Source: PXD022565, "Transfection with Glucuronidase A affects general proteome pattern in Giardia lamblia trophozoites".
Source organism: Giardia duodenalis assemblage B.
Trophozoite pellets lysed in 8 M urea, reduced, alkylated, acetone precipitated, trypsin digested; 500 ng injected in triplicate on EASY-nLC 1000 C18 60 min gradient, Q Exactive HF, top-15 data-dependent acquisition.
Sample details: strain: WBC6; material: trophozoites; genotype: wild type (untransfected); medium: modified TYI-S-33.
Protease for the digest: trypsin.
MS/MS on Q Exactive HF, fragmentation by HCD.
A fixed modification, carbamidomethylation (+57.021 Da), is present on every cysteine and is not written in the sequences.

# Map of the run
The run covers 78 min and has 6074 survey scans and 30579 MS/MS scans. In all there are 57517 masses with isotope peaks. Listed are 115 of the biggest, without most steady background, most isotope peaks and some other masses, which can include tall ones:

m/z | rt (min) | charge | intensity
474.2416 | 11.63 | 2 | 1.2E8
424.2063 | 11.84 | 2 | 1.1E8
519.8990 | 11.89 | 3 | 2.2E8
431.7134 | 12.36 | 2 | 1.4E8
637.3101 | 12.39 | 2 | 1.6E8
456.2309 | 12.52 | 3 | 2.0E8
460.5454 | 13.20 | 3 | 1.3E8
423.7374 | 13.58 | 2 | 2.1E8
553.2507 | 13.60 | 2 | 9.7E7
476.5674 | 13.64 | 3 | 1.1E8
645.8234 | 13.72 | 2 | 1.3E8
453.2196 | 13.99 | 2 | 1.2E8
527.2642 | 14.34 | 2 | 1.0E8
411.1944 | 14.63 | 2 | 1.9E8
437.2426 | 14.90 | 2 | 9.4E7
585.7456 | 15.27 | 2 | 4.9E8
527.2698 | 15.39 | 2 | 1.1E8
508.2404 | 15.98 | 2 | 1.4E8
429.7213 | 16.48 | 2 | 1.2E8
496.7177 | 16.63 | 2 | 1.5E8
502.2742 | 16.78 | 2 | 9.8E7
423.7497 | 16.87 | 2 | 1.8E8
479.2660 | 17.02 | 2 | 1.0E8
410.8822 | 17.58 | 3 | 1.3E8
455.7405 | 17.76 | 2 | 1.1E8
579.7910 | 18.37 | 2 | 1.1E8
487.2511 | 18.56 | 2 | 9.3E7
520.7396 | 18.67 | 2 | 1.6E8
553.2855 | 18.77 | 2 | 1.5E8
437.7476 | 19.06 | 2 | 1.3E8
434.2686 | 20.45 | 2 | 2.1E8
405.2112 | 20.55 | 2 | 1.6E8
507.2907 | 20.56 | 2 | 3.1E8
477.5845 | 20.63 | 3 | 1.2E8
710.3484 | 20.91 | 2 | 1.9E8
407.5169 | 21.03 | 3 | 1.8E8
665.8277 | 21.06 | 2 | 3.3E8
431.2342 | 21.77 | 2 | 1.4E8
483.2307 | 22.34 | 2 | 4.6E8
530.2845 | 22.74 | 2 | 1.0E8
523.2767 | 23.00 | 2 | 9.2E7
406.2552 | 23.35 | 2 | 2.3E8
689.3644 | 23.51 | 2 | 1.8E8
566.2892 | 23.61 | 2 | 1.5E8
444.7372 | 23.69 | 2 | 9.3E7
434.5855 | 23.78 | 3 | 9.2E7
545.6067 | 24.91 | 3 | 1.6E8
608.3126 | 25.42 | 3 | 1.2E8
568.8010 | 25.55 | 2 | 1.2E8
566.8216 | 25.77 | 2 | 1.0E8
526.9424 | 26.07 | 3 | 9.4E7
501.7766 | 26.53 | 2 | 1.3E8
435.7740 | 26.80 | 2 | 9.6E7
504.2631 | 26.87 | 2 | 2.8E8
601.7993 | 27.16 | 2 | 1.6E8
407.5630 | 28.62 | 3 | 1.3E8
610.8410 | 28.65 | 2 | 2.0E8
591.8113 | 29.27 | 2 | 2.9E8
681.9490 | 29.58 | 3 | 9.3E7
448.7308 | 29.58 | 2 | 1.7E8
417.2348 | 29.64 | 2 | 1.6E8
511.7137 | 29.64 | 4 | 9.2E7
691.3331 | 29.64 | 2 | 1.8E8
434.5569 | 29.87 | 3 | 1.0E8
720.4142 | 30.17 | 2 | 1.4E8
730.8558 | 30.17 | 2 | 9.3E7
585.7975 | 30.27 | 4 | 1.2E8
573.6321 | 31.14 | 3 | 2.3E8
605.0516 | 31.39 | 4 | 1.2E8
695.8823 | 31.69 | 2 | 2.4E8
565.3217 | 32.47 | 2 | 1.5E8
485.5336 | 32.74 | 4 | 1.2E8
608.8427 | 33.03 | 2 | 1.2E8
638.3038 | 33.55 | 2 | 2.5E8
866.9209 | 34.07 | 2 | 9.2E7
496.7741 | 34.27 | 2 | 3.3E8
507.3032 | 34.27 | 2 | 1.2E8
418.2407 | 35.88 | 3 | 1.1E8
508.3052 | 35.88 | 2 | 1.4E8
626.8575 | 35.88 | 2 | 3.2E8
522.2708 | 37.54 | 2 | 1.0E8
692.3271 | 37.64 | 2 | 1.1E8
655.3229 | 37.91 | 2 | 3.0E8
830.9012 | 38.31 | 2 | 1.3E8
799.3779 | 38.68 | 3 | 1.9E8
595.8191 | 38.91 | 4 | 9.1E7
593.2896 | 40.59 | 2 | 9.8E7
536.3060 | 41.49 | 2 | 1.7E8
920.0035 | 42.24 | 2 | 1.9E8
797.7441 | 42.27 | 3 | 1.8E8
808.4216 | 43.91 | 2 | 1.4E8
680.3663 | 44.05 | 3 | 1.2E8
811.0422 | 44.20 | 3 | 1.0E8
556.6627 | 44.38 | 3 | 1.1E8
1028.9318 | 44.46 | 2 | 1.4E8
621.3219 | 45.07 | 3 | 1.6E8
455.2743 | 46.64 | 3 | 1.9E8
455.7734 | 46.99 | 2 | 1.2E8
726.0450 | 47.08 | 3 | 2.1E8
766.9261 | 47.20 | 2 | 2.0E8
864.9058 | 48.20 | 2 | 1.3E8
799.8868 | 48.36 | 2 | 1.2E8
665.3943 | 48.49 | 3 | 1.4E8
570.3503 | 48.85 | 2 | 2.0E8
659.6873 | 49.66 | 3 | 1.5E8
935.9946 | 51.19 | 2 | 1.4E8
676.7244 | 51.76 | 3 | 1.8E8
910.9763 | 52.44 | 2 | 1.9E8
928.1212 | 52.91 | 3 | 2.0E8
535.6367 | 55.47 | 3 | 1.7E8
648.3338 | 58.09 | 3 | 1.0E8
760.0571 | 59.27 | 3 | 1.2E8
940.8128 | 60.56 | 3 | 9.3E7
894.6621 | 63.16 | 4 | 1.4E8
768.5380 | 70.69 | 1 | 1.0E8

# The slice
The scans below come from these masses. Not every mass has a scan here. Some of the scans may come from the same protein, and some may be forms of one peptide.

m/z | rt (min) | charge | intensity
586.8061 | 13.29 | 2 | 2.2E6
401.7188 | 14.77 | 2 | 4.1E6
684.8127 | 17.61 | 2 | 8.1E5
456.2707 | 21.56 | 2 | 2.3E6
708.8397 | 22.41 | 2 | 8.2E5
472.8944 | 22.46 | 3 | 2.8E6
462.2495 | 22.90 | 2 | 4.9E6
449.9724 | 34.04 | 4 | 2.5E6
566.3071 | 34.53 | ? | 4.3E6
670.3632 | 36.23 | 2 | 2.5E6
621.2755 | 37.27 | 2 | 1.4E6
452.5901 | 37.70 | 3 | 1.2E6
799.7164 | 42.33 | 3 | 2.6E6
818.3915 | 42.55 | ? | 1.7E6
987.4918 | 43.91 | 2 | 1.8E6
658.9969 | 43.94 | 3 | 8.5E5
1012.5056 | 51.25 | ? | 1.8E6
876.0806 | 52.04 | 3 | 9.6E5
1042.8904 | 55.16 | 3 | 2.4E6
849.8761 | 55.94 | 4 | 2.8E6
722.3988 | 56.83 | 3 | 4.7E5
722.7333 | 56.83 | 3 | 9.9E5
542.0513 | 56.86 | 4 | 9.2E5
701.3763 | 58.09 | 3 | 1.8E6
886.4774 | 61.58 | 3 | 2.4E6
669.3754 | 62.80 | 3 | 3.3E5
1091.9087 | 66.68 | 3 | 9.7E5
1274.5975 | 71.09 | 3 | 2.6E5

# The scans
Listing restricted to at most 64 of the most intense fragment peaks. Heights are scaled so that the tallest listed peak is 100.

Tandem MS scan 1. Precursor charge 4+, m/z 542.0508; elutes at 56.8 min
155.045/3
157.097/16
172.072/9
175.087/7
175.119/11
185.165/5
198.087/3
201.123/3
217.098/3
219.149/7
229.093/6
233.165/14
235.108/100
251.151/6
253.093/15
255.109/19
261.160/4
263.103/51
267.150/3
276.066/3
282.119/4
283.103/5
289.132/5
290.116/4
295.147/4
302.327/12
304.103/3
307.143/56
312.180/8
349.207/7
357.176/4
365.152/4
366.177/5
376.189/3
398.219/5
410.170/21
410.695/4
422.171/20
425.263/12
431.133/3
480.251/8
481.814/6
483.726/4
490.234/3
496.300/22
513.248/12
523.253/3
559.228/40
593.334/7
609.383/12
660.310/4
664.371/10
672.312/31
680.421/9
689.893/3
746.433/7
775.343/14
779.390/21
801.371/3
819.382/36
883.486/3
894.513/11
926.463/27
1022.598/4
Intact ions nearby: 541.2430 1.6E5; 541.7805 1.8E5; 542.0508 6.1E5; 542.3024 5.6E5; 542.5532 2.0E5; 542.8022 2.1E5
Assignments:
| m/z | ion |
|---|---|
| 175.119 | y1 |
| 312.180 | y2 |
| 425.263 | y3 |
| 496.300 | y4 |
| 609.383 | y5 |
| 680.421 | y6 |
| 894.513 | y8 |
| 689.893 | y12^2 |
| 746.433 | y13^2 |
| 172.072 | b2 |
| 229.093 | b3 |
| 664.371 | b19^3 |
| 155.045 | b2-NH3 |
| 282.119 | b4-H2O |
| 283.103 | b4-NH3 |
| 357.176 | IEN internal |
First choice: GNGAQFVIENLKDVALALHR 99%

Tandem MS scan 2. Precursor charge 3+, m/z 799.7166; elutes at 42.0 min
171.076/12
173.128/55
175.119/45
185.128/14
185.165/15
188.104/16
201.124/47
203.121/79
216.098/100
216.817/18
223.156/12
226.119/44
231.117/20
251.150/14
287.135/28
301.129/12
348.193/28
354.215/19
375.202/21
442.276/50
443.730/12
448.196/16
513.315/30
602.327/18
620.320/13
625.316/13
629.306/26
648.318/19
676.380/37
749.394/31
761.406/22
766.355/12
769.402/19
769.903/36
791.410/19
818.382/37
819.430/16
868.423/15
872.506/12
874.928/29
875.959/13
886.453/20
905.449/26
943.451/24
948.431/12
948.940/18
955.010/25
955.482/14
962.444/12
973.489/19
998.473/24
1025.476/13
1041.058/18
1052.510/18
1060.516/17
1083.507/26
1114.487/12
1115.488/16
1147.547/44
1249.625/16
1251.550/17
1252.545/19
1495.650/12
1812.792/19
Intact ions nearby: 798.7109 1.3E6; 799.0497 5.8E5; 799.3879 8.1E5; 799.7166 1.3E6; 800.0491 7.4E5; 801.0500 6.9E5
Assignments:
| m/z | ion |
|---|---|
| 175.119 | y1 |
| 375.202 | y3 |
| 188.104 | y3^2 |
| 602.327 | y5 |
| 749.394 | y6 |
| 886.453 | y7 |
| 443.730 | y7^2 |
| 973.489 | y8 |
| 1060.516 | y9 |
| 1147.547 | y10 |
| 818.382 | y14^2 |
| 874.928 | y15^2 |
| 943.451 | y16^2 |
| 201.124 | b2 |
| 348.193 | b3 |
| 648.318 | b5 |
| 761.406 | b6 |
| 1249.625 | b10 |
| 625.316 | b10^2 |
| 287.135 | y2-NH3 |
| 955.482 | y8-H2O |
| 766.355 | y13-NH3^2 |
| 173.128 | a2 |
| 620.320 | a5 |
| 448.196 | FYH internal |
First choice: SIFYHISQCISSSHFQVAER with an M+1 precursor 99%
Protein: Protein phosphatase 2A B'/PP2A regulatory subunit Wdb1 (QR46_4420, A0A132NNG1)

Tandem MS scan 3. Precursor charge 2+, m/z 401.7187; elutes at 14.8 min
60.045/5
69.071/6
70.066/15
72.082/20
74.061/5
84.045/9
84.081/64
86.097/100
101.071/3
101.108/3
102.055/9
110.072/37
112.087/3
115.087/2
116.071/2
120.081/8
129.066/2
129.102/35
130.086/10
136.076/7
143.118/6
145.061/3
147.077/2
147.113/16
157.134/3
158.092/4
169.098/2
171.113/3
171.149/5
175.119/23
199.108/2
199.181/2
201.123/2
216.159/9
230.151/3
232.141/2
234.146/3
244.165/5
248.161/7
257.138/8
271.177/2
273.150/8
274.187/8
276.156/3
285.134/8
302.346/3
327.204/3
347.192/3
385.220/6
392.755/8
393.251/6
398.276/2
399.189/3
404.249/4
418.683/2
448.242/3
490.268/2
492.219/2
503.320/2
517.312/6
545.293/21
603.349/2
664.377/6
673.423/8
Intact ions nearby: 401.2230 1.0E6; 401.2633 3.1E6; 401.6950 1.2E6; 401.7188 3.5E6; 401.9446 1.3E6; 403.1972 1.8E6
Assignments:
| m/z | ion |
|---|---|
| 147.113 | y1 |
| 276.156 | y2 |
| 347.192 | y3 |
| 448.242 | y4 |
| 545.293 | y5 |
| 273.150 | y5^2 |
| 145.061 | b2 |
| 129.102 | y1-H2O |
| 130.086 | y1-NH3 |
| 60.045 | a1 |
| 230.151 | a3 |
| 399.189 | PTAE internal |
| 70.066 | imm P |
| 74.061 | imm T |
| 84.045 | imm E-H2O |
| 84.081 | imm K-NH3 |
| 86.097 | imm L/I |
| 101.108 | imm K |
| 102.055 | imm E |
First choice: SGIPTAEK 99%
Protein: L-serine dehydratase (QR46_0054, A0A132P0Q6)
Probable co-eluting peptide: KGLVGVTK [z=2] - y2 248.161, b4 398.276, y4 404.249, y5 503.320, y7 673.423

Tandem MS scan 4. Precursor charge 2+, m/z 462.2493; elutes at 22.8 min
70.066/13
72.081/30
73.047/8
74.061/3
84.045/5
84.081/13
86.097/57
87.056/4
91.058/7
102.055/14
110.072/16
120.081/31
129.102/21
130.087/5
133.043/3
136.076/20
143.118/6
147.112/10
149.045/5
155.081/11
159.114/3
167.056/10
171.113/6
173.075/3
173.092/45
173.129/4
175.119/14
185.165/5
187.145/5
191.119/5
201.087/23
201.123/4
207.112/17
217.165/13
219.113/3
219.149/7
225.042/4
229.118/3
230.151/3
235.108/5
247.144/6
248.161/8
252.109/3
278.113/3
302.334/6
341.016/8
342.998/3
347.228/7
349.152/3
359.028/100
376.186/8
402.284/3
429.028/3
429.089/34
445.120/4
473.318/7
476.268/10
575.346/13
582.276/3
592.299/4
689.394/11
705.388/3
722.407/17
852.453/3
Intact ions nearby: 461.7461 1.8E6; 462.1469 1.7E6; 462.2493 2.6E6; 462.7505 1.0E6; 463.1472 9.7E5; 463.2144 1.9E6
Assignments:
| m/z | ion |
|---|---|
| 175.119 | y1 |
| 575.346 | y5 |
| 689.394 | y6 |
| 852.453 | y7 |
| 235.108 | b2 |
| 349.152 | b3 |
| 207.112 | a2 |
| 72.081 | imm V |
| 74.061 | imm T |
| 86.097 | imm L/I |
| 87.056 | imm N |
| 136.076 | imm Y |
First choice: AYNLTVSR 65%; else something unlisted 35%
Protein: Protein phosphatase 2A B'/PP2A regulatory subunit Wdb1 (QR46_4420, A0A132NNG1), if the peptide is right

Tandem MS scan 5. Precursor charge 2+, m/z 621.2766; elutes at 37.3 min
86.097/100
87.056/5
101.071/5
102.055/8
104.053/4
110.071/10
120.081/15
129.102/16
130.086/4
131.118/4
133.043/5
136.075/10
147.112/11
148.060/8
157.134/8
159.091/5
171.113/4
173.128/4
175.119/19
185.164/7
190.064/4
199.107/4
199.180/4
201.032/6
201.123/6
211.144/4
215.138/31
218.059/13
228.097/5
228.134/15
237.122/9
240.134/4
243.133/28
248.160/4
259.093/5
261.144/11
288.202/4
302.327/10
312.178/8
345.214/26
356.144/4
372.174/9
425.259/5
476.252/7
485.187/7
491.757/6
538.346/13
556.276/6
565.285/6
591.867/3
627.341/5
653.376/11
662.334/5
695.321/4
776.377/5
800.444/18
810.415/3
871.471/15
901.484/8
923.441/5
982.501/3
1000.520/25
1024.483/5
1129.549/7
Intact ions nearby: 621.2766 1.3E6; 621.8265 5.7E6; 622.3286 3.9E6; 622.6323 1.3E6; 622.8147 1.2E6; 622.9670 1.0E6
Assignments:
| m/z | ion |
|---|---|
| 147.112 | y1 |
| 248.160 | y2 |
| 345.214 | y3 |
| 476.252 | y4 |
| 662.334 | y5 |
| 776.377 | y6 |
| 923.441 | y7 |
| 1024.483 | y8 |
| 218.059 | b2 |
| 129.102 | y1-H2O |
| 130.086 | y1-NH3 |
| 190.064 | a2 |
| 87.056 | imm N |
| 104.053 | imm M |
| 120.081 | imm F |
| 133.043 | imm C(cam) |
| 159.091 | imm W |
First choice: GCTFNWMPTK 99%
Protein: L-serine dehydratase (QR46_0054, A0A132P0Q6)
Probable co-eluting peptide: IEEAFDLLHR [z=2] - y1 175.119, b2 243.133, y2 312.178, b3 372.174, y3 425.259, y4 538.346, y5 653.376, y6 800.444, y8 1000.520

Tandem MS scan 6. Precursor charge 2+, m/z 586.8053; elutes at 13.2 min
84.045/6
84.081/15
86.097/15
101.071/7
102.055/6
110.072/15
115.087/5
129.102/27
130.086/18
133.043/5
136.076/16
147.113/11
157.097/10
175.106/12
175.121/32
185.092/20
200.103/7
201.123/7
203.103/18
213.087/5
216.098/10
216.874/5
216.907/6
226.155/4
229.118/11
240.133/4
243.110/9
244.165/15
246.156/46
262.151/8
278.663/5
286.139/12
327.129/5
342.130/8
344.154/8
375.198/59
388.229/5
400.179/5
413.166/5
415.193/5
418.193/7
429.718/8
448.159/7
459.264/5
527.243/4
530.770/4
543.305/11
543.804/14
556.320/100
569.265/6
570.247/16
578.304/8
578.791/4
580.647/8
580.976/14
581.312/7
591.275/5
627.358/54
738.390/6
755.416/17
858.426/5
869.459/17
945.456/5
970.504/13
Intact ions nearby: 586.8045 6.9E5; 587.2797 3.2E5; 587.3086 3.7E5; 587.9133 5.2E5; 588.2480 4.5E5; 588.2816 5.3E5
Assignments:
| m/z | ion |
|---|---|
| 175.121 | y1 |
| 388.229 | y4 |
| 459.264 | y5 |
| 556.320 | y6 |
| 278.663 | y6^2 |
| 627.358 | y7 |
| 755.416 | y8 |
| 869.459 | y9 |
| 970.504 | y10 |
| 203.103 | b2 |
| 418.193 | b4 |
| 738.390 | y8-NH3 |
| 185.092 | b2-H2O |
| 286.139 | b3-H2O |
| 400.179 | b4-H2O |
| 175.106 | a2 |
| 240.133 | APA internal |
| 344.154 | TNQ internal |
| 415.193 | TNQA internal |
| 84.045 | imm Q-NH3 |
| 101.071 | imm Q |
First choice: TTTNQAPAGGVR 99%
Protein: Protein phosphatase 2A B'/PP2A regulatory subunit Wdb1 (QR46_4420, A0A132NNG1)

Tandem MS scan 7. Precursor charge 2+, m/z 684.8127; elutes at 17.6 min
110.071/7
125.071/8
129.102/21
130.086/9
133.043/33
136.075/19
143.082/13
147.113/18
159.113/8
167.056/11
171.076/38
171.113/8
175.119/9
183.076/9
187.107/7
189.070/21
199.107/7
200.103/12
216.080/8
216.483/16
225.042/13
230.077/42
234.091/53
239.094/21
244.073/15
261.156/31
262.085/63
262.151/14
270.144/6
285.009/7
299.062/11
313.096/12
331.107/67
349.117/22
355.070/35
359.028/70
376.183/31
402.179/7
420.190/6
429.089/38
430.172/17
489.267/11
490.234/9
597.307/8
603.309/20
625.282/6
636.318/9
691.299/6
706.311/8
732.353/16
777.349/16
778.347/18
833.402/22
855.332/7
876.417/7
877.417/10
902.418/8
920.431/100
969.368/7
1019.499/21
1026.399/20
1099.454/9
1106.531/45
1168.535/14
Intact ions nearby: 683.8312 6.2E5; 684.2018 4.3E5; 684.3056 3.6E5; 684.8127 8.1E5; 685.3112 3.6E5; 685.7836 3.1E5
Assignments:
| m/z | ion |
|---|---|
| 147.113 | y1 |
| 261.156 | y3 |
| 376.183 | y4 |
| 489.267 | y5 |
| 603.309 | y6 |
| 732.353 | y7 |
| 833.402 | y8 |
| 920.431 | y9 |
| 1019.499 | y10 |
| 1106.531 | y11 |
| 262.085 | b2 |
| 349.117 | b3 |
| 129.102 | y1-H2O |
| 130.086 | y1-NH3 |
| 187.107 | y2-NH3 |
| 902.418 | y9-H2O |
| 244.073 | b2-H2O |
| 331.107 | b3-H2O |
| 430.172 | b4-H2O |
| 133.043 | a1 |
| 234.091 | a2 |
| 230.077 | DGG internal |
First choice: CTSVSTENIDGGK with an M+1 precursor 90%

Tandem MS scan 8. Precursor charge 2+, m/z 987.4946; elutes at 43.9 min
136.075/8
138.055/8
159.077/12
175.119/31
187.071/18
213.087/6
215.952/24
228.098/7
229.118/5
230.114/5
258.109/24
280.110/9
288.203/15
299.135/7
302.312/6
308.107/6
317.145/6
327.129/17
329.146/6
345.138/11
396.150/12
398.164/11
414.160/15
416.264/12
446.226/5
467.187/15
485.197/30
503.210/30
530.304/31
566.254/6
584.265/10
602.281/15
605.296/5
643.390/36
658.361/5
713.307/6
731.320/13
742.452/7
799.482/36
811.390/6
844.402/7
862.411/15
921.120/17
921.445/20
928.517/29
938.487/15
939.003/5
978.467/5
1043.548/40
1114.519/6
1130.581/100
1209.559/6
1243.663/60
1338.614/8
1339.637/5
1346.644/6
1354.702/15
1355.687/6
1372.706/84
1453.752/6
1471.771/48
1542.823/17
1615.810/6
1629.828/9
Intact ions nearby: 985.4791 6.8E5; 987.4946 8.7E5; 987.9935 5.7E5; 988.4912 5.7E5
Assignments:
| m/z | ion |
|---|---|
| 175.119 | y1 |
| 288.203 | y2 |
| 416.264 | y3 |
| 530.304 | y4 |
| 643.390 | y5 |
| 742.452 | y6 |
| 799.482 | y7 |
| 928.517 | y8 |
| 1043.548 | y9 |
| 1130.581 | y10 |
| 1243.663 | y11 |
| 1372.706 | y12 |
| 1471.771 | y13 |
| 1542.823 | y14 |
| 1629.828 | y15 |
| 187.071 | b2 |
| 258.109 | b3 |
| 345.138 | b4 |
| 503.210 | b6 |
| 602.281 | b7 |
| 731.320 | b8 |
| 844.402 | b9 |
| 1354.702 | y12-H2O |
| 1355.687 | y12-NH3 |
| 1453.752 | y13-H2O |
| 327.129 | b4-H2O |
| 414.160 | b5-H2O |
| 485.197 | b6-H2O |
| 584.265 | b7-H2O |
| 713.307 | b8-H2O |
| 159.077 | a2 |
| 230.114 | a3 |
| 317.145 | a4 |
| 229.118 | VE internal |
First choice: DAASSAVELSDEGVLNQIR 99%

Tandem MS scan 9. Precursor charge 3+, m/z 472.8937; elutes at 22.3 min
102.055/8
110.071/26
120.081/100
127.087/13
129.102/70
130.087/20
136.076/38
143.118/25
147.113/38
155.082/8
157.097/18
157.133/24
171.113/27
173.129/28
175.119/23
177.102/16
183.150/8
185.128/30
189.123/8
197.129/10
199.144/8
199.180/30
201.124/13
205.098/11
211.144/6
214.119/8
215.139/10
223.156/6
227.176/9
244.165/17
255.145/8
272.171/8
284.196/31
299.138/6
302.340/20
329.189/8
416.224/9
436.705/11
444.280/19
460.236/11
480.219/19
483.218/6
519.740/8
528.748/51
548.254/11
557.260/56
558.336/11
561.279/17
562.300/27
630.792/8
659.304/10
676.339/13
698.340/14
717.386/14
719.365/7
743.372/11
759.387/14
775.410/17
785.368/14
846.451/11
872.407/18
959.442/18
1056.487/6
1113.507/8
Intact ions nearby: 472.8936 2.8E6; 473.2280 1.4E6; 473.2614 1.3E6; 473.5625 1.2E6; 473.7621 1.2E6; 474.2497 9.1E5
Assignments:
| m/z | ion |
|---|---|
| 175.119 | y1 |
| 272.171 | y2 |
| 329.189 | y3 |
| 460.236 | y4 |
| 561.279 | y5 |
| 698.340 | y6 |
| 785.368 | y7 |
| 872.407 | y8 |
| 436.705 | y8^2 |
| 959.442 | y9 |
| 480.219 | y9^2 |
| 1056.487 | y10 |
| 528.748 | y10^2 |
| 1113.507 | y11 |
| 557.260 | y11^2 |
| 630.792 | y12^2 |
| 659.304 | y13^2 |
| 157.097 | b2 |
| 255.145 | y2-NH3 |
| 519.740 | y10-H2O^2 |
| 548.254 | y11-H2O^2 |
| 129.102 | a2 |
| 127.087 | GP-CO internal |
| 155.082 | GP internal |
| 177.102 | GF-CO internal |
| 205.098 | GF internal |
| 110.071 | imm H |
| 120.081 | imm F |
First choice: VGFGPSSSHTMGPR 99%
Protein: L-serine dehydratase (QR46_0054, A0A132P0Q6)

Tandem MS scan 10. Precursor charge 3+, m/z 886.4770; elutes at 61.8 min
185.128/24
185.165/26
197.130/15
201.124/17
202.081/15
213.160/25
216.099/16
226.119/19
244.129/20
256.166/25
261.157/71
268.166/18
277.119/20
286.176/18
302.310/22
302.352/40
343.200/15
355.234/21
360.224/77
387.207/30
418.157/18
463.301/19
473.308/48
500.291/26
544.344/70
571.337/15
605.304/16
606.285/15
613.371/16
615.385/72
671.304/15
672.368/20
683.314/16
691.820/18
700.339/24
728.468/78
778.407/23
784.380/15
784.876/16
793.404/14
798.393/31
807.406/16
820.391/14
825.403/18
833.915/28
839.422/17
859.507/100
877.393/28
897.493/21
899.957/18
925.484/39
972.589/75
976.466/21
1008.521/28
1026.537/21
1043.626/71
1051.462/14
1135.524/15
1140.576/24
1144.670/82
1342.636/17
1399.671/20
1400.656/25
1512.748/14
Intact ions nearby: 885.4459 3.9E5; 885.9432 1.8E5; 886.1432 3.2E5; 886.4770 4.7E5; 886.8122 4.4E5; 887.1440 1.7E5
Assignments:
| m/z | ion |
|---|---|
| 261.157 | y2 |
| 360.224 | y3 |
| 473.308 | y4 |
| 544.344 | y5 |
| 615.385 | y6 |
| 728.468 | y7 |
| 859.507 | y8 |
| 972.589 | y9 |
| 1043.626 | y10 |
| 1144.670 | y11 |
| 213.160 | b2 |
| 463.301 | b4 |
| 778.407 | b8 |
| 925.484 | b9 |
| 1026.537 | b10 |
| 1140.576 | b11 |
| 1342.636 | b13 |
| 1399.671 | b14 |
| 700.339 | b14^2 |
| 1512.748 | b15 |
| 807.406 | b16^2 |
| 244.129 | y2-NH3 |
| 343.200 | y3-NH3 |
| 1008.521 | b10-H2O |
| 605.304 | b12-H2O^2 |
| 691.820 | b14-NH3^2 |
| 798.393 | b16-H2O^2 |
| 833.915 | b17-H2O^2 |
| 185.165 | a2 |
| 897.493 | a9 |
| 185.128 | AL internal |
| 202.081 | NS internal |
| 216.099 | TN internal |
| 256.166 | IAA internal |
| 268.166 | LTA-H2O internal |
| 286.176 | LTA internal |
| 355.234 | AAIV internal |
| 387.207 | MIAA internal |
| 418.157 | TNSD internal |
First choice: VLLHNGSGFTNSDGLTALMIAAIVNK with an M+1 precursor 99%

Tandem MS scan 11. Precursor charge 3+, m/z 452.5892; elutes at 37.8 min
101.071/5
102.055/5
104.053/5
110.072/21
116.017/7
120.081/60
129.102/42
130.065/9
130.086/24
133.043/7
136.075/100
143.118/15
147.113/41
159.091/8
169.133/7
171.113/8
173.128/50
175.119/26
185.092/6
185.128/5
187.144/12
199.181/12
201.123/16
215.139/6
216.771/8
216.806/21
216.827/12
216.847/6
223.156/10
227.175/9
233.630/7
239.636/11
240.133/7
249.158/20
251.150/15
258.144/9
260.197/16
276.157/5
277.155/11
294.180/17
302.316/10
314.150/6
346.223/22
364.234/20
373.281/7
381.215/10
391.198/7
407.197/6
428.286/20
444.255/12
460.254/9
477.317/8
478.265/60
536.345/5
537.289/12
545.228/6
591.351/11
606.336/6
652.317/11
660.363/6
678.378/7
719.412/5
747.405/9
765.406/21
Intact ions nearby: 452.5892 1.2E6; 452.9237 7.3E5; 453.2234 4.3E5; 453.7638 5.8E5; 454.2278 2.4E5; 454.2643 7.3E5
Assignments:
| m/z | ion |
|---|---|
| 147.113 | y1 |
| 294.180 | y2 |
| 381.215 | y3 |
| 478.265 | y4 |
| 239.636 | y4^2 |
| 428.286 | b4 |
| 591.351 | b5 |
| 678.378 | b6 |
| 765.406 | b7 |
| 129.102 | y1-H2O |
| 130.086 | y1-NH3 |
| 277.155 | y2-NH3 |
| 460.254 | y4-H2O |
| 747.405 | b7-H2O |
| 173.128 | SL-CO internal |
| 185.092 | PS internal |
| 201.123 | SL internal |
| 120.081 | imm F |
| 136.075 | imm Y |
First choice: KVSLYSSLPSFK 99%
Protein: Protein phosphatase 2A B'/PP2A regulatory subunit Wdb1 (QR46_4420, A0A132NNG1)

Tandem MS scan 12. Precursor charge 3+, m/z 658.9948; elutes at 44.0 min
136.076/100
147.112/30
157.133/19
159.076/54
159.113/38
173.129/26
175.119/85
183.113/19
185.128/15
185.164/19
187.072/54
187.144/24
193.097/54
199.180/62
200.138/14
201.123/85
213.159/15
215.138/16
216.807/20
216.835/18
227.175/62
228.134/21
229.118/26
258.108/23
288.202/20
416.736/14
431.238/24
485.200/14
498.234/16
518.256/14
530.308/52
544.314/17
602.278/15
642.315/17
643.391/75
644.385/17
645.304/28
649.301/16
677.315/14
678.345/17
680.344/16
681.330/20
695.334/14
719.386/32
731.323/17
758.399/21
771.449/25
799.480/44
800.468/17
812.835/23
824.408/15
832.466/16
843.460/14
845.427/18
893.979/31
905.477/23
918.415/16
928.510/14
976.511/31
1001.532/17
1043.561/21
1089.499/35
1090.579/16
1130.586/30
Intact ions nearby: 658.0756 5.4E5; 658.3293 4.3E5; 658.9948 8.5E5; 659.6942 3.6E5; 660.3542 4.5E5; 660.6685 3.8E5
Assignments:
| m/z | ion |
|---|---|
| 175.119 | y1 |
| 288.202 | y2 |
| 530.308 | y4 |
| 643.391 | y5 |
| 799.480 | y7 |
| 928.510 | y8 |
| 1043.561 | y9 |
| 1130.586 | y10 |
| 187.072 | b2 |
| 258.108 | b3 |
| 602.278 | b7 |
| 731.323 | b8 |
| 678.345 | y12-NH3^2 |
| 485.200 | b6-H2O |
| 159.076 | a2 |
First choice: DAASSAVELSDEGVLNQIR with an M+1 precursor 99%

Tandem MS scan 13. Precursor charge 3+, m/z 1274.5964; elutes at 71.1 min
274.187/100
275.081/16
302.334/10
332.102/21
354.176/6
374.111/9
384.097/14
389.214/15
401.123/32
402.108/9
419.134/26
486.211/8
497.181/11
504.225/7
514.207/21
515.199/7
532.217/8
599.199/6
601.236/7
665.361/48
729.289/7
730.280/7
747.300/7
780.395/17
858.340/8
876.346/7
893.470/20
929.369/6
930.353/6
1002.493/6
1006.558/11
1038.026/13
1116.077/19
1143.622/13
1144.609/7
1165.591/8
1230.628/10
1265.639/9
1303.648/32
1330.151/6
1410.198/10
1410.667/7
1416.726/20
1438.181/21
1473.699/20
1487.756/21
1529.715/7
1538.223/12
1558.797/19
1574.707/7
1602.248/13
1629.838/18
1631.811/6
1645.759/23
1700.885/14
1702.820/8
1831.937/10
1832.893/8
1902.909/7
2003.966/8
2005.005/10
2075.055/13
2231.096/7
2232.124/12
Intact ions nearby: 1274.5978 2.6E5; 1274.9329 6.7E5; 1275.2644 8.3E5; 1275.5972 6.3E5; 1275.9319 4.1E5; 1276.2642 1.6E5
Assignments:
| m/z | ion |
|---|---|
| 274.187 | y2 |
| 389.214 | y3 |
| 665.361 | y5 |
| 780.395 | y6 |
| 893.470 | y7 |
| 1006.558 | y8 |
| 1143.622 | y9 |
| 1303.648 | y10 |
| 1416.726 | y11 |
| 1487.756 | y12 |
| 1558.797 | y13 |
| 1629.838 | y14 |
| 1700.885 | y15 |
| 1831.937 | y16 |
| 2003.966 | y18 |
| 1002.493 | y18^2 |
| 2075.055 | y19 |
| 1038.026 | y19^2 |
| 2231.096 | y21 |
| 1116.077 | y21^2 |
| 1165.591 | y22^2 |
| 1265.639 | y24^2 |
| 1438.181 | y27^2 |
| 1473.699 | y28^2 |
| 1538.223 | y29^2 |
| 1602.248 | y31^2 |
| 1645.759 | y32^2 |
| 275.081 | b2 |
| 332.102 | b3 |
| 419.134 | b4 |
| 532.217 | b5 |
| 747.300 | b8 |
| 876.346 | b9 |
| 1529.715 | y29-NH3^2 |
| 401.123 | b4-H2O |
| 402.108 | b4-NH3 |
| 514.207 | b5-H2O |
| 515.199 | b5-NH3 |
| 601.236 | b6-H2O |
| 729.289 | b8-H2O |
| 730.280 | b8-NH3 |
| 858.340 | b9-H2O |
| 929.369 | b10-H2O |
| 930.353 | b10-NH3 |
| 504.225 | a5 |
First choice: CNGSISGAEAGCQAEVGVATAMAAAAICHILDYIDVR 99%
Protein: L-serine dehydratase (QR46_0054, A0A132P0Q6)

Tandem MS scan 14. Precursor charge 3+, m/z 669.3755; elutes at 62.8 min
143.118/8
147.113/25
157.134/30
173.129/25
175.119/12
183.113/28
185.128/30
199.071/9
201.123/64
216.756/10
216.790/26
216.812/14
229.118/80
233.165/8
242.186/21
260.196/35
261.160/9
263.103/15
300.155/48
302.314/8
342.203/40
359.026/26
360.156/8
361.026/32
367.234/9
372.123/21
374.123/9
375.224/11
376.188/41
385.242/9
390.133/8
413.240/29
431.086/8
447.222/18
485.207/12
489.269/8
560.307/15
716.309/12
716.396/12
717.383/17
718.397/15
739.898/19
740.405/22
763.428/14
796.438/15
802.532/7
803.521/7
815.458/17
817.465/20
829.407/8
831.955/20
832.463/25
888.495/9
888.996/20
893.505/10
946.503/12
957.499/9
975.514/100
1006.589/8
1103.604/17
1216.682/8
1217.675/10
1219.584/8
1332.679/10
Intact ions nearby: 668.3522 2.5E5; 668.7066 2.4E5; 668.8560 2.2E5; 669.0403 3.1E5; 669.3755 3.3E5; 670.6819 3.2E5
Assignments:
| m/z | ion |
|---|---|
| 147.113 | y1 |
| 260.196 | y2 |
| 375.224 | y3 |
| 763.428 | y6 |
| 975.514 | y8 |
| 1103.604 | y9 |
| 1216.682 | y10 |
| 739.898 | y12^2 |
| 796.438 | y13^2 |
| 831.955 | y14^2 |
| 888.495 | y15^2 |
| 229.118 | b2 |
| 342.203 | b3 |
| 413.240 | b4 |
| 815.458 | b14^2 |
| 242.186 | y2-H2O |
| 957.499 | y8-H2O |
| 201.123 | a2 |
| 385.242 | a4 |
| 157.134 | LA-CO internal |
| 185.128 | LA internal |
| 233.165 | IF-CO internal |
| 261.160 | IF internal |
| 263.103 | FD internal |
| 300.155 | DLA internal |
| 360.156 | PDF internal |
| 376.188 | IFD internal |
| 447.222 | AIFD internal |
| 489.269 | IFDL internal |
| 740.405 | y12^2+i |
| 832.463 | y14^2+i |
| 888.996 | y15^2+i |
| 1217.675 | y10+i |
First choice: LDLAIFDLKPDFLQDIK with an M+2 precursor 99%
Protein: Protein phosphatase 2A B'/PP2A regulatory subunit Wdb1 (QR46_4420, A0A132NNG1)

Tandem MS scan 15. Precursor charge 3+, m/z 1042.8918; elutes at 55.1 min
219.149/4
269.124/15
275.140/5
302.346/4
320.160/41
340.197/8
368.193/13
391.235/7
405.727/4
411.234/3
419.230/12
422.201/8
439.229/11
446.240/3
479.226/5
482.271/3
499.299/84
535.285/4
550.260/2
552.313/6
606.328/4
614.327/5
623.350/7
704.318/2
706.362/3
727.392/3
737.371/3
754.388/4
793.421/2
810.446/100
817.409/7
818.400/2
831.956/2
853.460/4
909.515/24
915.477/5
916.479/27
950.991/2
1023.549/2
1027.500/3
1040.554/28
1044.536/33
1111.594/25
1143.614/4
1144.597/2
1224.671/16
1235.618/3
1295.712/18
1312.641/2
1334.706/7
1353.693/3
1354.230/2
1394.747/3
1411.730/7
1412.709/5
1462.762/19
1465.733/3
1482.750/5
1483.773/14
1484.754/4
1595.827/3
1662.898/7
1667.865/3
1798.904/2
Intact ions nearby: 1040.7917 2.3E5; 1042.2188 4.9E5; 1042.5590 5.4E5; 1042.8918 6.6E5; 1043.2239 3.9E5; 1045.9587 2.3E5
Assignments:
| m/z | ion |
|---|---|
| 499.299 | y4 |
| 614.327 | y5 |
| 810.446 | y7 |
| 405.727 | y7^2 |
| 909.515 | y8 |
| 1040.554 | y9 |
| 1111.594 | y10 |
| 1224.671 | y11 |
| 1295.712 | y12 |
| 1662.898 | y16 |
| 831.956 | y16^2 |
| 320.160 | b3 |
| 419.230 | b4 |
| 1235.618 | b11 |
| 1334.706 | b12 |
| 1462.762 | b13 |
| 915.477 | b17^2 |
| 950.991 | b18^2 |
| 482.271 | y4-NH3 |
| 793.421 | y7-NH3 |
| 1394.747 | y26-NH3^2 |
| 391.235 | a4 |
| 269.124 | PGN internal |
| 368.193 | PGNV internal |
| 439.229 | PGNVA internal |
| 446.240 | PGYK internal |
| 552.313 | PGNVAL internal |
First choice: TAFVPGYKEELVQPGNVALAMVPVDPLNR with an M+2 precursor 90%
Protein: Protein phosphatase 2A B'/PP2A regulatory subunit Wdb1 (QR46_4420, A0A132NNG1)

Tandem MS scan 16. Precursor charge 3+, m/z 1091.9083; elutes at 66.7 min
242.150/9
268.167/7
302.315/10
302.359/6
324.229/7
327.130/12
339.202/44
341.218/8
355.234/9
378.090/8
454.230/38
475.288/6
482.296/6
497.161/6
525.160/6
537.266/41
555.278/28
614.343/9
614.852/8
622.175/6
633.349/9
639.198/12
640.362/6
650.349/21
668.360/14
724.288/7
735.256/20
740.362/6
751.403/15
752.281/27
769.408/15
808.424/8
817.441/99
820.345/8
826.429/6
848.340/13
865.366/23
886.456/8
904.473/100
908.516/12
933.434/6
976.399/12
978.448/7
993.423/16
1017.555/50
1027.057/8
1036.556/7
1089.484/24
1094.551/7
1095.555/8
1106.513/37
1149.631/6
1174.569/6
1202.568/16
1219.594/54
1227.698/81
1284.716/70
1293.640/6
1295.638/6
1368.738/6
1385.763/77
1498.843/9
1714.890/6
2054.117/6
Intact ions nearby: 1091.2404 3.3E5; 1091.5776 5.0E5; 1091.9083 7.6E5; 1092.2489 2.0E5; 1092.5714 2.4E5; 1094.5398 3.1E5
Assignments:
| m/z | ion |
|---|---|
| 475.288 | y4 |
| 633.349 | y6 |
| 817.441 | y8 |
| 904.473 | y9 |
| 1017.555 | y10 |
| 1227.698 | y12 |
| 614.343 | y12^2 |
| 1284.716 | y13 |
| 1385.763 | y14 |
| 1498.843 | y15 |
| 1027.057 | y20^2 |
| 378.090 | b3 |
| 525.160 | b4 |
| 639.198 | b5 |
| 752.281 | b6 |
| 865.366 | b7 |
| 993.423 | b8 |
| 1106.513 | b9 |
| 1219.594 | b10 |
| 886.456 | y9-H2O |
| 1368.738 | y14-NH3 |
| 622.175 | b5-NH3 |
| 735.256 | b6-NH3 |
| 848.340 | b7-NH3 |
| 976.399 | b8-NH3 |
| 1089.484 | b9-NH3 |
| 1202.568 | b10-NH3 |
| 497.161 | a4 |
| 724.288 | a6 |
| 242.150 | IQ internal |
| 268.167 | GPI internal |
| 324.229 | LLP internal |
| 339.202 | PLQ internal |
| 341.218 | NII internal |
| 355.234 | IIQ internal |
| 454.230 | PLQD internal |
| 555.278 | PLQDT internal |
| 668.360 | PLQDTI internal |
First choice: CCGFNIIQLLPLQDTITGPILSPSGTNTIK with an M+2 precursor 99%

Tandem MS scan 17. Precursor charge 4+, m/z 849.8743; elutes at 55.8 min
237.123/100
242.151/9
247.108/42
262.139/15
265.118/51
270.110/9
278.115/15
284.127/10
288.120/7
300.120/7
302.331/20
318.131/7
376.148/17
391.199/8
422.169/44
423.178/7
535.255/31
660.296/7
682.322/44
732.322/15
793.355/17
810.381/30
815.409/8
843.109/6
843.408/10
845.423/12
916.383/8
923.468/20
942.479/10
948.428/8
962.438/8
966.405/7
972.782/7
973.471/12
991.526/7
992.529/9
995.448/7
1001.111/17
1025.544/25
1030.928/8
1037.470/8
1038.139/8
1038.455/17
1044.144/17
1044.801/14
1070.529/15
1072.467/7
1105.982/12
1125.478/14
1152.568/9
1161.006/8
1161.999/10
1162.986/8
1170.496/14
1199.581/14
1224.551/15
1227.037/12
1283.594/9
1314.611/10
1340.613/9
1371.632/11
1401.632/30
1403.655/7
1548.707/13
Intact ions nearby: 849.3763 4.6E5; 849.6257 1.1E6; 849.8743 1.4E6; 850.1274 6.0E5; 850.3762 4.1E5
Assignments:
| m/z | ion |
|---|---|
| 262.139 | y2 |
| 422.169 | y3 |
| 535.255 | y4 |
| 682.322 | y5 |
| 810.381 | y6 |
| 923.468 | y7 |
| 1070.529 | y8 |
| 1199.581 | y9 |
| 1314.611 | y10 |
| 1401.632 | y11 |
| 1548.707 | y12 |
| 1105.982 | y17^2 |
| 1170.496 | y18^2 |
| 1227.037 | y19^2 |
| 1283.594 | y20^2 |
| 1340.613 | y21^2 |
| 948.428 | y22^3 |
| 1001.111 | y24^3 |
| 1044.144 | y25^3 |
| 265.118 | b2 |
| 1162.986 | b19^2 |
| 793.355 | y6-NH3 |
| 1161.999 | y18-NH3^2 |
| 247.108 | b2-H2O |
| 376.148 | b3-H2O |
| 237.123 | a2 |
| 242.151 | LQ internal |
| 270.110 | ESA-H2O internal |
| 278.115 | YN internal |
| 288.120 | ESA internal |
| 300.120 | TES-H2O internal |
| 318.131 | TES internal |
| 391.199 | YNL internal |
First choice: YTESAYNLIEHNCNHFSDEFLQFLCDK with an M+2 precursor 95%

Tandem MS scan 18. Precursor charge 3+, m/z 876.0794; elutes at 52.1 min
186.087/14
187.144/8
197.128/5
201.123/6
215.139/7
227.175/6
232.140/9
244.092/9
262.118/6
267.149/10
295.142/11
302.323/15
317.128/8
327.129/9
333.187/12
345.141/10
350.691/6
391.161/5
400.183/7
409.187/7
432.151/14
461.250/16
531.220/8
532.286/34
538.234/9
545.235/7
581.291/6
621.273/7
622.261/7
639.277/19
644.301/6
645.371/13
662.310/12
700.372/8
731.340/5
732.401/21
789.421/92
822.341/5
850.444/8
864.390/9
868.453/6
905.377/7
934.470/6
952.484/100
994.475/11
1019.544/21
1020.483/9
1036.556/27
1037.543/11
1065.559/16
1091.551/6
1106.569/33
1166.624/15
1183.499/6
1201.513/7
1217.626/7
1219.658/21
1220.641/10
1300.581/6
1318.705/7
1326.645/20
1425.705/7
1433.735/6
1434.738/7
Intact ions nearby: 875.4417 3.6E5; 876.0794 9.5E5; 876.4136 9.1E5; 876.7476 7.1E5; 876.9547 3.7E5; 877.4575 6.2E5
Assignments:
| m/z | ion |
|---|---|
| 232.140 | y2 |
| 333.187 | y3 |
| 461.250 | y4 |
| 532.286 | y5 |
| 645.371 | y6 |
| 732.401 | y7 |
| 789.421 | y8 |
| 952.484 | y9 |
| 1065.559 | y10 |
| 1166.624 | y11 |
| 1326.645 | y12 |
| 1425.705 | y13 |
| 994.475 | y19^2 |
| 295.142 | b2 |
| 409.187 | b3 |
| 538.234 | b4 |
| 639.277 | b5 |
| 864.390 | b8 |
| 1201.513 | b11 |
| 1300.581 | b12 |
| 934.470 | y9-H2O |
| 621.273 | b5-H2O |
| 1183.499 | b11-H2O |
| 267.149 | a2 |
| 187.144 | TL-CO internal |
| 197.128 | TL-H2O internal |
| 201.123 | SL internal |
| 215.139 | TL internal |
| 244.092 | NE internal |
| 262.118 | FN internal |
| 327.129 | NET-H2O internal |
| 345.141 | NET internal |
| 391.161 | FNE internal |
| 400.183 | PGASS internal |
First choice: FFNETPGASSYVCTLYGSLAQTGR 99%
Protein: L-serine dehydratase (QR46_0054, A0A132P0Q6)

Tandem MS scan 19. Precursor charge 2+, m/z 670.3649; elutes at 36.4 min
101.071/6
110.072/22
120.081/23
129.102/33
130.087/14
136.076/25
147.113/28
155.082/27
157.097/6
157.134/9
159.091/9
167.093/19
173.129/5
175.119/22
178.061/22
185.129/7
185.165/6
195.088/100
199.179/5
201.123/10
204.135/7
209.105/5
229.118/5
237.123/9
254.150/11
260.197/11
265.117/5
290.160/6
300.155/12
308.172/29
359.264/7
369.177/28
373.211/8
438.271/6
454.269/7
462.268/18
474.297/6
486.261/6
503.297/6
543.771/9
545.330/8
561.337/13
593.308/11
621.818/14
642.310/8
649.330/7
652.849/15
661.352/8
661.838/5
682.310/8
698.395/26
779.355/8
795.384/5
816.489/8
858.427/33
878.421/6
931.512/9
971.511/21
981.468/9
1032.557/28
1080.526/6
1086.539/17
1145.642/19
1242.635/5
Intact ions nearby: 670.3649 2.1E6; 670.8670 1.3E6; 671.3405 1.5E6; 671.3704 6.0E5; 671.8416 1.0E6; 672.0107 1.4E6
Assignments:
| m/z | ion |
|---|---|
| 147.113 | y1 |
| 260.197 | y2 |
| 359.264 | y3 |
| 474.297 | y4 |
| 545.330 | y5 |
| 816.489 | y8 |
| 931.512 | y9 |
| 1032.557 | y10 |
| 1145.642 | y11 |
| 195.088 | b2 |
| 308.172 | b3 |
| 682.310 | b7 |
| 981.468 | b10 |
| 1080.526 | b11 |
| 129.102 | y1-H2O |
| 130.087 | y1-NH3 |
| 290.160 | b3-H2O |
| 167.093 | a2 |
| 661.352 | prec-H2O^2 |
| 300.155 | IAD internal |
| 110.072 | imm H |
First choice: GHLTDSAIADVLK 99%
Protein: L-serine dehydratase (QR46_0054, A0A132P0Q6)

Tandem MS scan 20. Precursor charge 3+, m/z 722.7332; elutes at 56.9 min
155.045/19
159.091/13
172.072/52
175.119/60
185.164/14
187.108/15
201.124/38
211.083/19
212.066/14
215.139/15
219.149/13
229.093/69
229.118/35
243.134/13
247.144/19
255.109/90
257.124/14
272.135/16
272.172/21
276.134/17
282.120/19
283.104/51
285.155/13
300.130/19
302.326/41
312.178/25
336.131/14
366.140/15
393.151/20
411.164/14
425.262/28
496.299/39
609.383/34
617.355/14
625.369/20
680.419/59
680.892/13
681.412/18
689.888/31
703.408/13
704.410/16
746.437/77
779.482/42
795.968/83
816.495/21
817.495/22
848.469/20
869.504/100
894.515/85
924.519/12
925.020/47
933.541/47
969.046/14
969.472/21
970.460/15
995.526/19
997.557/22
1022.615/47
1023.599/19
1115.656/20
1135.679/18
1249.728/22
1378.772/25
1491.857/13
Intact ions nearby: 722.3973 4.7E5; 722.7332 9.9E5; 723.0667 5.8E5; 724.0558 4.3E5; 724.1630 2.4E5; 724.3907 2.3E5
Assignments:
| m/z | ion |
|---|---|
| 175.119 | y1 |
| 312.178 | y2 |
| 425.262 | y3 |
| 496.299 | y4 |
| 609.383 | y5 |
| 680.419 | y6 |
| 779.482 | y7 |
| 894.515 | y8 |
| 1022.615 | y9 |
| 1135.679 | y10 |
| 1249.728 | y11 |
| 625.369 | y11^2 |
| 1378.772 | y12 |
| 689.888 | y12^2 |
| 1491.857 | y13 |
| 746.437 | y13^2 |
| 795.968 | y14^2 |
| 869.504 | y15^2 |
| 933.541 | y16^2 |
| 969.046 | y17^2 |
| 997.557 | y18^2 |
| 172.072 | b2 |
| 229.093 | b3 |
| 300.130 | b4 |
| 680.892 | y12-H2O^2 |
| 924.519 | y16-H2O^2 |
| 925.020 | y16-NH3^2 |
| 155.045 | b2-NH3 |
| 211.083 | b3-H2O |
| 212.066 | b3-NH3 |
| 282.120 | b4-H2O |
| 283.104 | b4-NH3 |
| 411.164 | b5-NH3 |
| 272.135 | a4 |
| 215.139 | IE-CO internal |
| 219.149 | FV-CO internal |
| 243.134 | IE internal |
| 247.144 | FV internal |
| 257.124 | GAQ internal |
| 276.134 | QF internal |
First choice: GNGAQFVIENLKDVALALHR with an M+1 precursor 99%

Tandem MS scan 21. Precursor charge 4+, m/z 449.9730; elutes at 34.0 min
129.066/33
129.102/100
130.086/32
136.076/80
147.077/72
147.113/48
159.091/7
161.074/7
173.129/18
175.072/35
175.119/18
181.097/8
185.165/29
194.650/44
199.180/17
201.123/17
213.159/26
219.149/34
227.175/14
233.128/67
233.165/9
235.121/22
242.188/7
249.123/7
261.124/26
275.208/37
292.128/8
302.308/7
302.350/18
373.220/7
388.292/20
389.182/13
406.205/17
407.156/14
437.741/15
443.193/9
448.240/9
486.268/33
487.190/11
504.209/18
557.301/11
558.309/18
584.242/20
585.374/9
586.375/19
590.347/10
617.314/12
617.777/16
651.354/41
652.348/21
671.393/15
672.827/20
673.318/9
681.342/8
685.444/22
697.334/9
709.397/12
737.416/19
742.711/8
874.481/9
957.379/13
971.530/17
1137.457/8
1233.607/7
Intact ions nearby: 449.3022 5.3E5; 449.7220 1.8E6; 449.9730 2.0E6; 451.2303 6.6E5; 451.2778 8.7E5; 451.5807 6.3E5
Assignments:
| m/z | ion |
|---|---|
| 147.113 | y1 |
| 275.208 | y2 |
| 388.292 | y3 |
| 194.650 | y3^2 |
| 590.347 | y5 |
| 737.416 | y6 |
| 874.481 | y7 |
| 437.741 | y7^2 |
| 971.530 | y8 |
| 486.268 | y8^2 |
| 1233.607 | y10 |
| 617.314 | y10^2 |
| 681.342 | y11^2 |
| 406.205 | y13^4 |
| 175.072 | b2 |
| 129.102 | y1-H2O |
| 130.086 | y1-NH3 |
| 672.827 | y11-NH3^2 |
| 147.077 | a2 |
| 389.182 | PYQ internal |
| 407.156 | YQD internal |
| 487.190 | HFSD internal |
| 504.209 | PYQD internal |
| 584.242 | PHFSD internal |
| 697.334 | PHFSDI internal |
| 136.076 | imm Y |
First choice: SSPYQDFPHFSDIKK with an M+1 precursor 65%; else SSPYQN[Deamidated]FPHFSDIKK with an M+1 precursor 25%

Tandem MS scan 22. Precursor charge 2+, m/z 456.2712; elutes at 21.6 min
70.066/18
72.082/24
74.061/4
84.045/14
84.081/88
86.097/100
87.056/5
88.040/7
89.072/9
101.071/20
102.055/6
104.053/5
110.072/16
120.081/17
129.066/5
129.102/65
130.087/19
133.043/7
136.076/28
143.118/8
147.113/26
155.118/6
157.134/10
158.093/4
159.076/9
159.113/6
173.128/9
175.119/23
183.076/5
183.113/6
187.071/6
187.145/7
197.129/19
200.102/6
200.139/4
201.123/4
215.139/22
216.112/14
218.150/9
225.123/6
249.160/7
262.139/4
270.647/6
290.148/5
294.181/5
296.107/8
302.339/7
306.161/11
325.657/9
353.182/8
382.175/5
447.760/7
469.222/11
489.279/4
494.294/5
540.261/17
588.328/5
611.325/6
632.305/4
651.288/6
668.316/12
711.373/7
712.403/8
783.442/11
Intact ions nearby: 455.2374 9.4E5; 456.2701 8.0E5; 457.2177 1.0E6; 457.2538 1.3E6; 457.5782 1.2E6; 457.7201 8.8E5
Assignments:
| m/z | ion |
|---|---|
| 147.113 | y1 |
| 218.150 | y2 |
| 494.294 | y4 |
| 712.403 | y6 |
| 783.442 | y7 |
| 200.139 | b2 |
| 129.102 | y1-H2O |
| 130.087 | y1-NH3 |
| 201.123 | y2-NH3 |
| 183.113 | b2-NH3 |
| 447.760 | prec-NH3^2 |
| 290.148 | AFA internal |
| 382.175 | FAY internal |
| 84.081 | imm K-NH3 |
| 86.097 | imm L/I |
| 120.081 | imm F |
| 136.076 | imm Y |
First choice: KAFAYLAK 99%
Protein: L-serine dehydratase (QR46_0054, A0A132P0Q6)

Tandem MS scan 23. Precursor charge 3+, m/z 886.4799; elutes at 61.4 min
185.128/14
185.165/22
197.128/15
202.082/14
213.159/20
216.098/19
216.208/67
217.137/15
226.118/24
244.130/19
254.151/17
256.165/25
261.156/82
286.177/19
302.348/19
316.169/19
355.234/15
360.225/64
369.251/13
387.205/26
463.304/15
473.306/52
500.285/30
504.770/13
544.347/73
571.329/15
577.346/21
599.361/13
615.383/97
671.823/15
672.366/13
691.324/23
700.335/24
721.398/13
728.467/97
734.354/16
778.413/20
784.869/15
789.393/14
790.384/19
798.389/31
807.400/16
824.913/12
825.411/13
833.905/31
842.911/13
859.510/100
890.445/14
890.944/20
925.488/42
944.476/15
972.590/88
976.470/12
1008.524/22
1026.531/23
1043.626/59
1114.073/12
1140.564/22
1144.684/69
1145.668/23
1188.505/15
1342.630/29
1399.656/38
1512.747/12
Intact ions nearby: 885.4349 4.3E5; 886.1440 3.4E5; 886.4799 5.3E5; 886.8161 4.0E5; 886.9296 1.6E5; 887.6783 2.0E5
Assignments:
| m/z | ion |
|---|---|
| 261.156 | y2 |
| 360.225 | y3 |
| 473.306 | y4 |
| 544.347 | y5 |
| 615.383 | y6 |
| 728.467 | y7 |
| 859.510 | y8 |
| 972.590 | y9 |
| 1043.626 | y10 |
| 1144.684 | y11 |
| 213.159 | b2 |
| 463.304 | b4 |
| 577.346 | b5 |
| 721.398 | b7 |
| 778.413 | b8 |
| 925.488 | b9 |
| 1026.531 | b10 |
| 1342.630 | b13 |
| 671.823 | b13^2 |
| 1399.656 | b14 |
| 700.335 | b14^2 |
| 1512.747 | b15 |
| 807.400 | b16^2 |
| 842.911 | b17^2 |
| 244.130 | y2-NH3 |
| 1008.524 | b10-H2O |
| 504.770 | b10-H2O^2 |
| 691.324 | b14-H2O^2 |
| 798.389 | b16-H2O^2 |
| 833.905 | b17-H2O^2 |
| 890.445 | b18-H2O^2 |
| 890.944 | b18-NH3^2 |
| 185.165 | a2 |
| 185.128 | AL internal |
| 202.082 | NS internal |
| 216.098 | TN internal |
| 256.165 | IAA internal |
| 286.177 | LTA internal |
| 316.169 | ALM internal |
| 355.234 | AAIV internal |
| 369.251 | IAAI internal |
| 387.205 | MIAA internal |
First choice: VLLHNGSGFTNSDGLTALMIAAIVNK with an M+1 precursor 99%

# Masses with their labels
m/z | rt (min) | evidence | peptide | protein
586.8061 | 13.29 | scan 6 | TTTNQAPAGGVR | Protein phosphatase 2A B'/PP2A regulatory subunit Wdb1 (A0A132NNG1)
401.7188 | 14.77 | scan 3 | SGIPTAEK | L-serine dehydratase (A0A132P0Q6)
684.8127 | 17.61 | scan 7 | CTSVSTENIDGGK with an M+1 precursor | -
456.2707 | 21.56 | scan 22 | KAFAYLAK | L-serine dehydratase (A0A132P0Q6)
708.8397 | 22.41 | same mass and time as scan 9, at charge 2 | VGFGPSSSHTMGPR | L-serine dehydratase (A0A132P0Q6)
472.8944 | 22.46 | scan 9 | VGFGPSSSHTMGPR | L-serine dehydratase (A0A132P0Q6)
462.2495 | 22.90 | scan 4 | AYNLTVSR (uncertain) | Protein phosphatase 2A B'/PP2A regulatory subunit Wdb1 (A0A132NNG1), if the peptide is right
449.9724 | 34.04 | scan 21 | SSPYQDFPHFSDIKK with an M+1 precursor (uncertain) | -
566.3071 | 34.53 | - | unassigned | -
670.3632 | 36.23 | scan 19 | GHLTDSAIADVLK | L-serine dehydratase (A0A132P0Q6)
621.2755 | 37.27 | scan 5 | GCTFNWMPTK | L-serine dehydratase (A0A132P0Q6)
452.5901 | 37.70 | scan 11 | KVSLYSSLPSFK | Protein phosphatase 2A B'/PP2A regulatory subunit Wdb1 (A0A132NNG1)
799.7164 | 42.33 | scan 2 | SIFYHISQCISSSHFQVAER with an M+1 precursor | Protein phosphatase 2A B'/PP2A regulatory subunit Wdb1 (A0A132NNG1)
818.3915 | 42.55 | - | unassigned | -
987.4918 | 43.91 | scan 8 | DAASSAVELSDEGVLNQIR | -
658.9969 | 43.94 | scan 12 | DAASSAVELSDEGVLNQIR with an M+1 precursor | -
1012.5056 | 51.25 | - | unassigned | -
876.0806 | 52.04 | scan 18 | FFNETPGASSYVCTLYGSLAQTGR | L-serine dehydratase (A0A132P0Q6)
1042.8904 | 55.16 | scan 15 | TAFVPGYKEELVQPGNVALAMVPVDPLNR with an M+2 precursor | Protein phosphatase 2A B'/PP2A regulatory subunit Wdb1 (A0A132NNG1)
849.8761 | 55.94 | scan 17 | YTESAYNLIEHNCNHFSDEFLQFLCDK with an M+2 precursor | -
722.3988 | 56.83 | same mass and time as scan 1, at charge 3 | GNGAQFVIENLKDVALALHR | -
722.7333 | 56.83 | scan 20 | GNGAQFVIENLKDVALALHR with an M+1 precursor | -
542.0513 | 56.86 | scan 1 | GNGAQFVIENLKDVALALHR | -
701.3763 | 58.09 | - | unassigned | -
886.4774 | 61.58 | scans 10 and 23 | VLLHNGSGFTNSDGLTALMIAAIVNK with an M+1 precursor | -
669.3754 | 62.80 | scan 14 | LDLAIFDLKPDFLQDIK with an M+2 precursor | Protein phosphatase 2A B'/PP2A regulatory subunit Wdb1 (A0A132NNG1)
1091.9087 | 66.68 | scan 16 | CCGFNIIQLLPLQDTITGPILSPSGTNTIK with an M+2 precursor | -
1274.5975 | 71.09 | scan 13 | CNGSISGAEAGCQAEVGVATAMAAAAICHILDYIDVR | L-serine dehydratase (A0A132P0Q6)

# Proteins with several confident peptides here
- Scans 2, 6, 11, 14 and 15: 5 peptides of Protein phosphatase 2A B'/PP2A regulatory subunit Wdb1 (QR46_4420, A0A132NNG1). These scans cover residues 38-49, 398-414, 421-440, 669-697 and 775-786 of its 821 residues. Scan 4 may belong here too.
- Scans 3, 5, 9, 13, 18, 19 and 22: 7 peptides of L-serine dehydratase (QR46_0054, A0A132P0Q6). These scans cover residues 50-63, 69-115, 184-191, 263-270 and 356-392 of its 516 residues.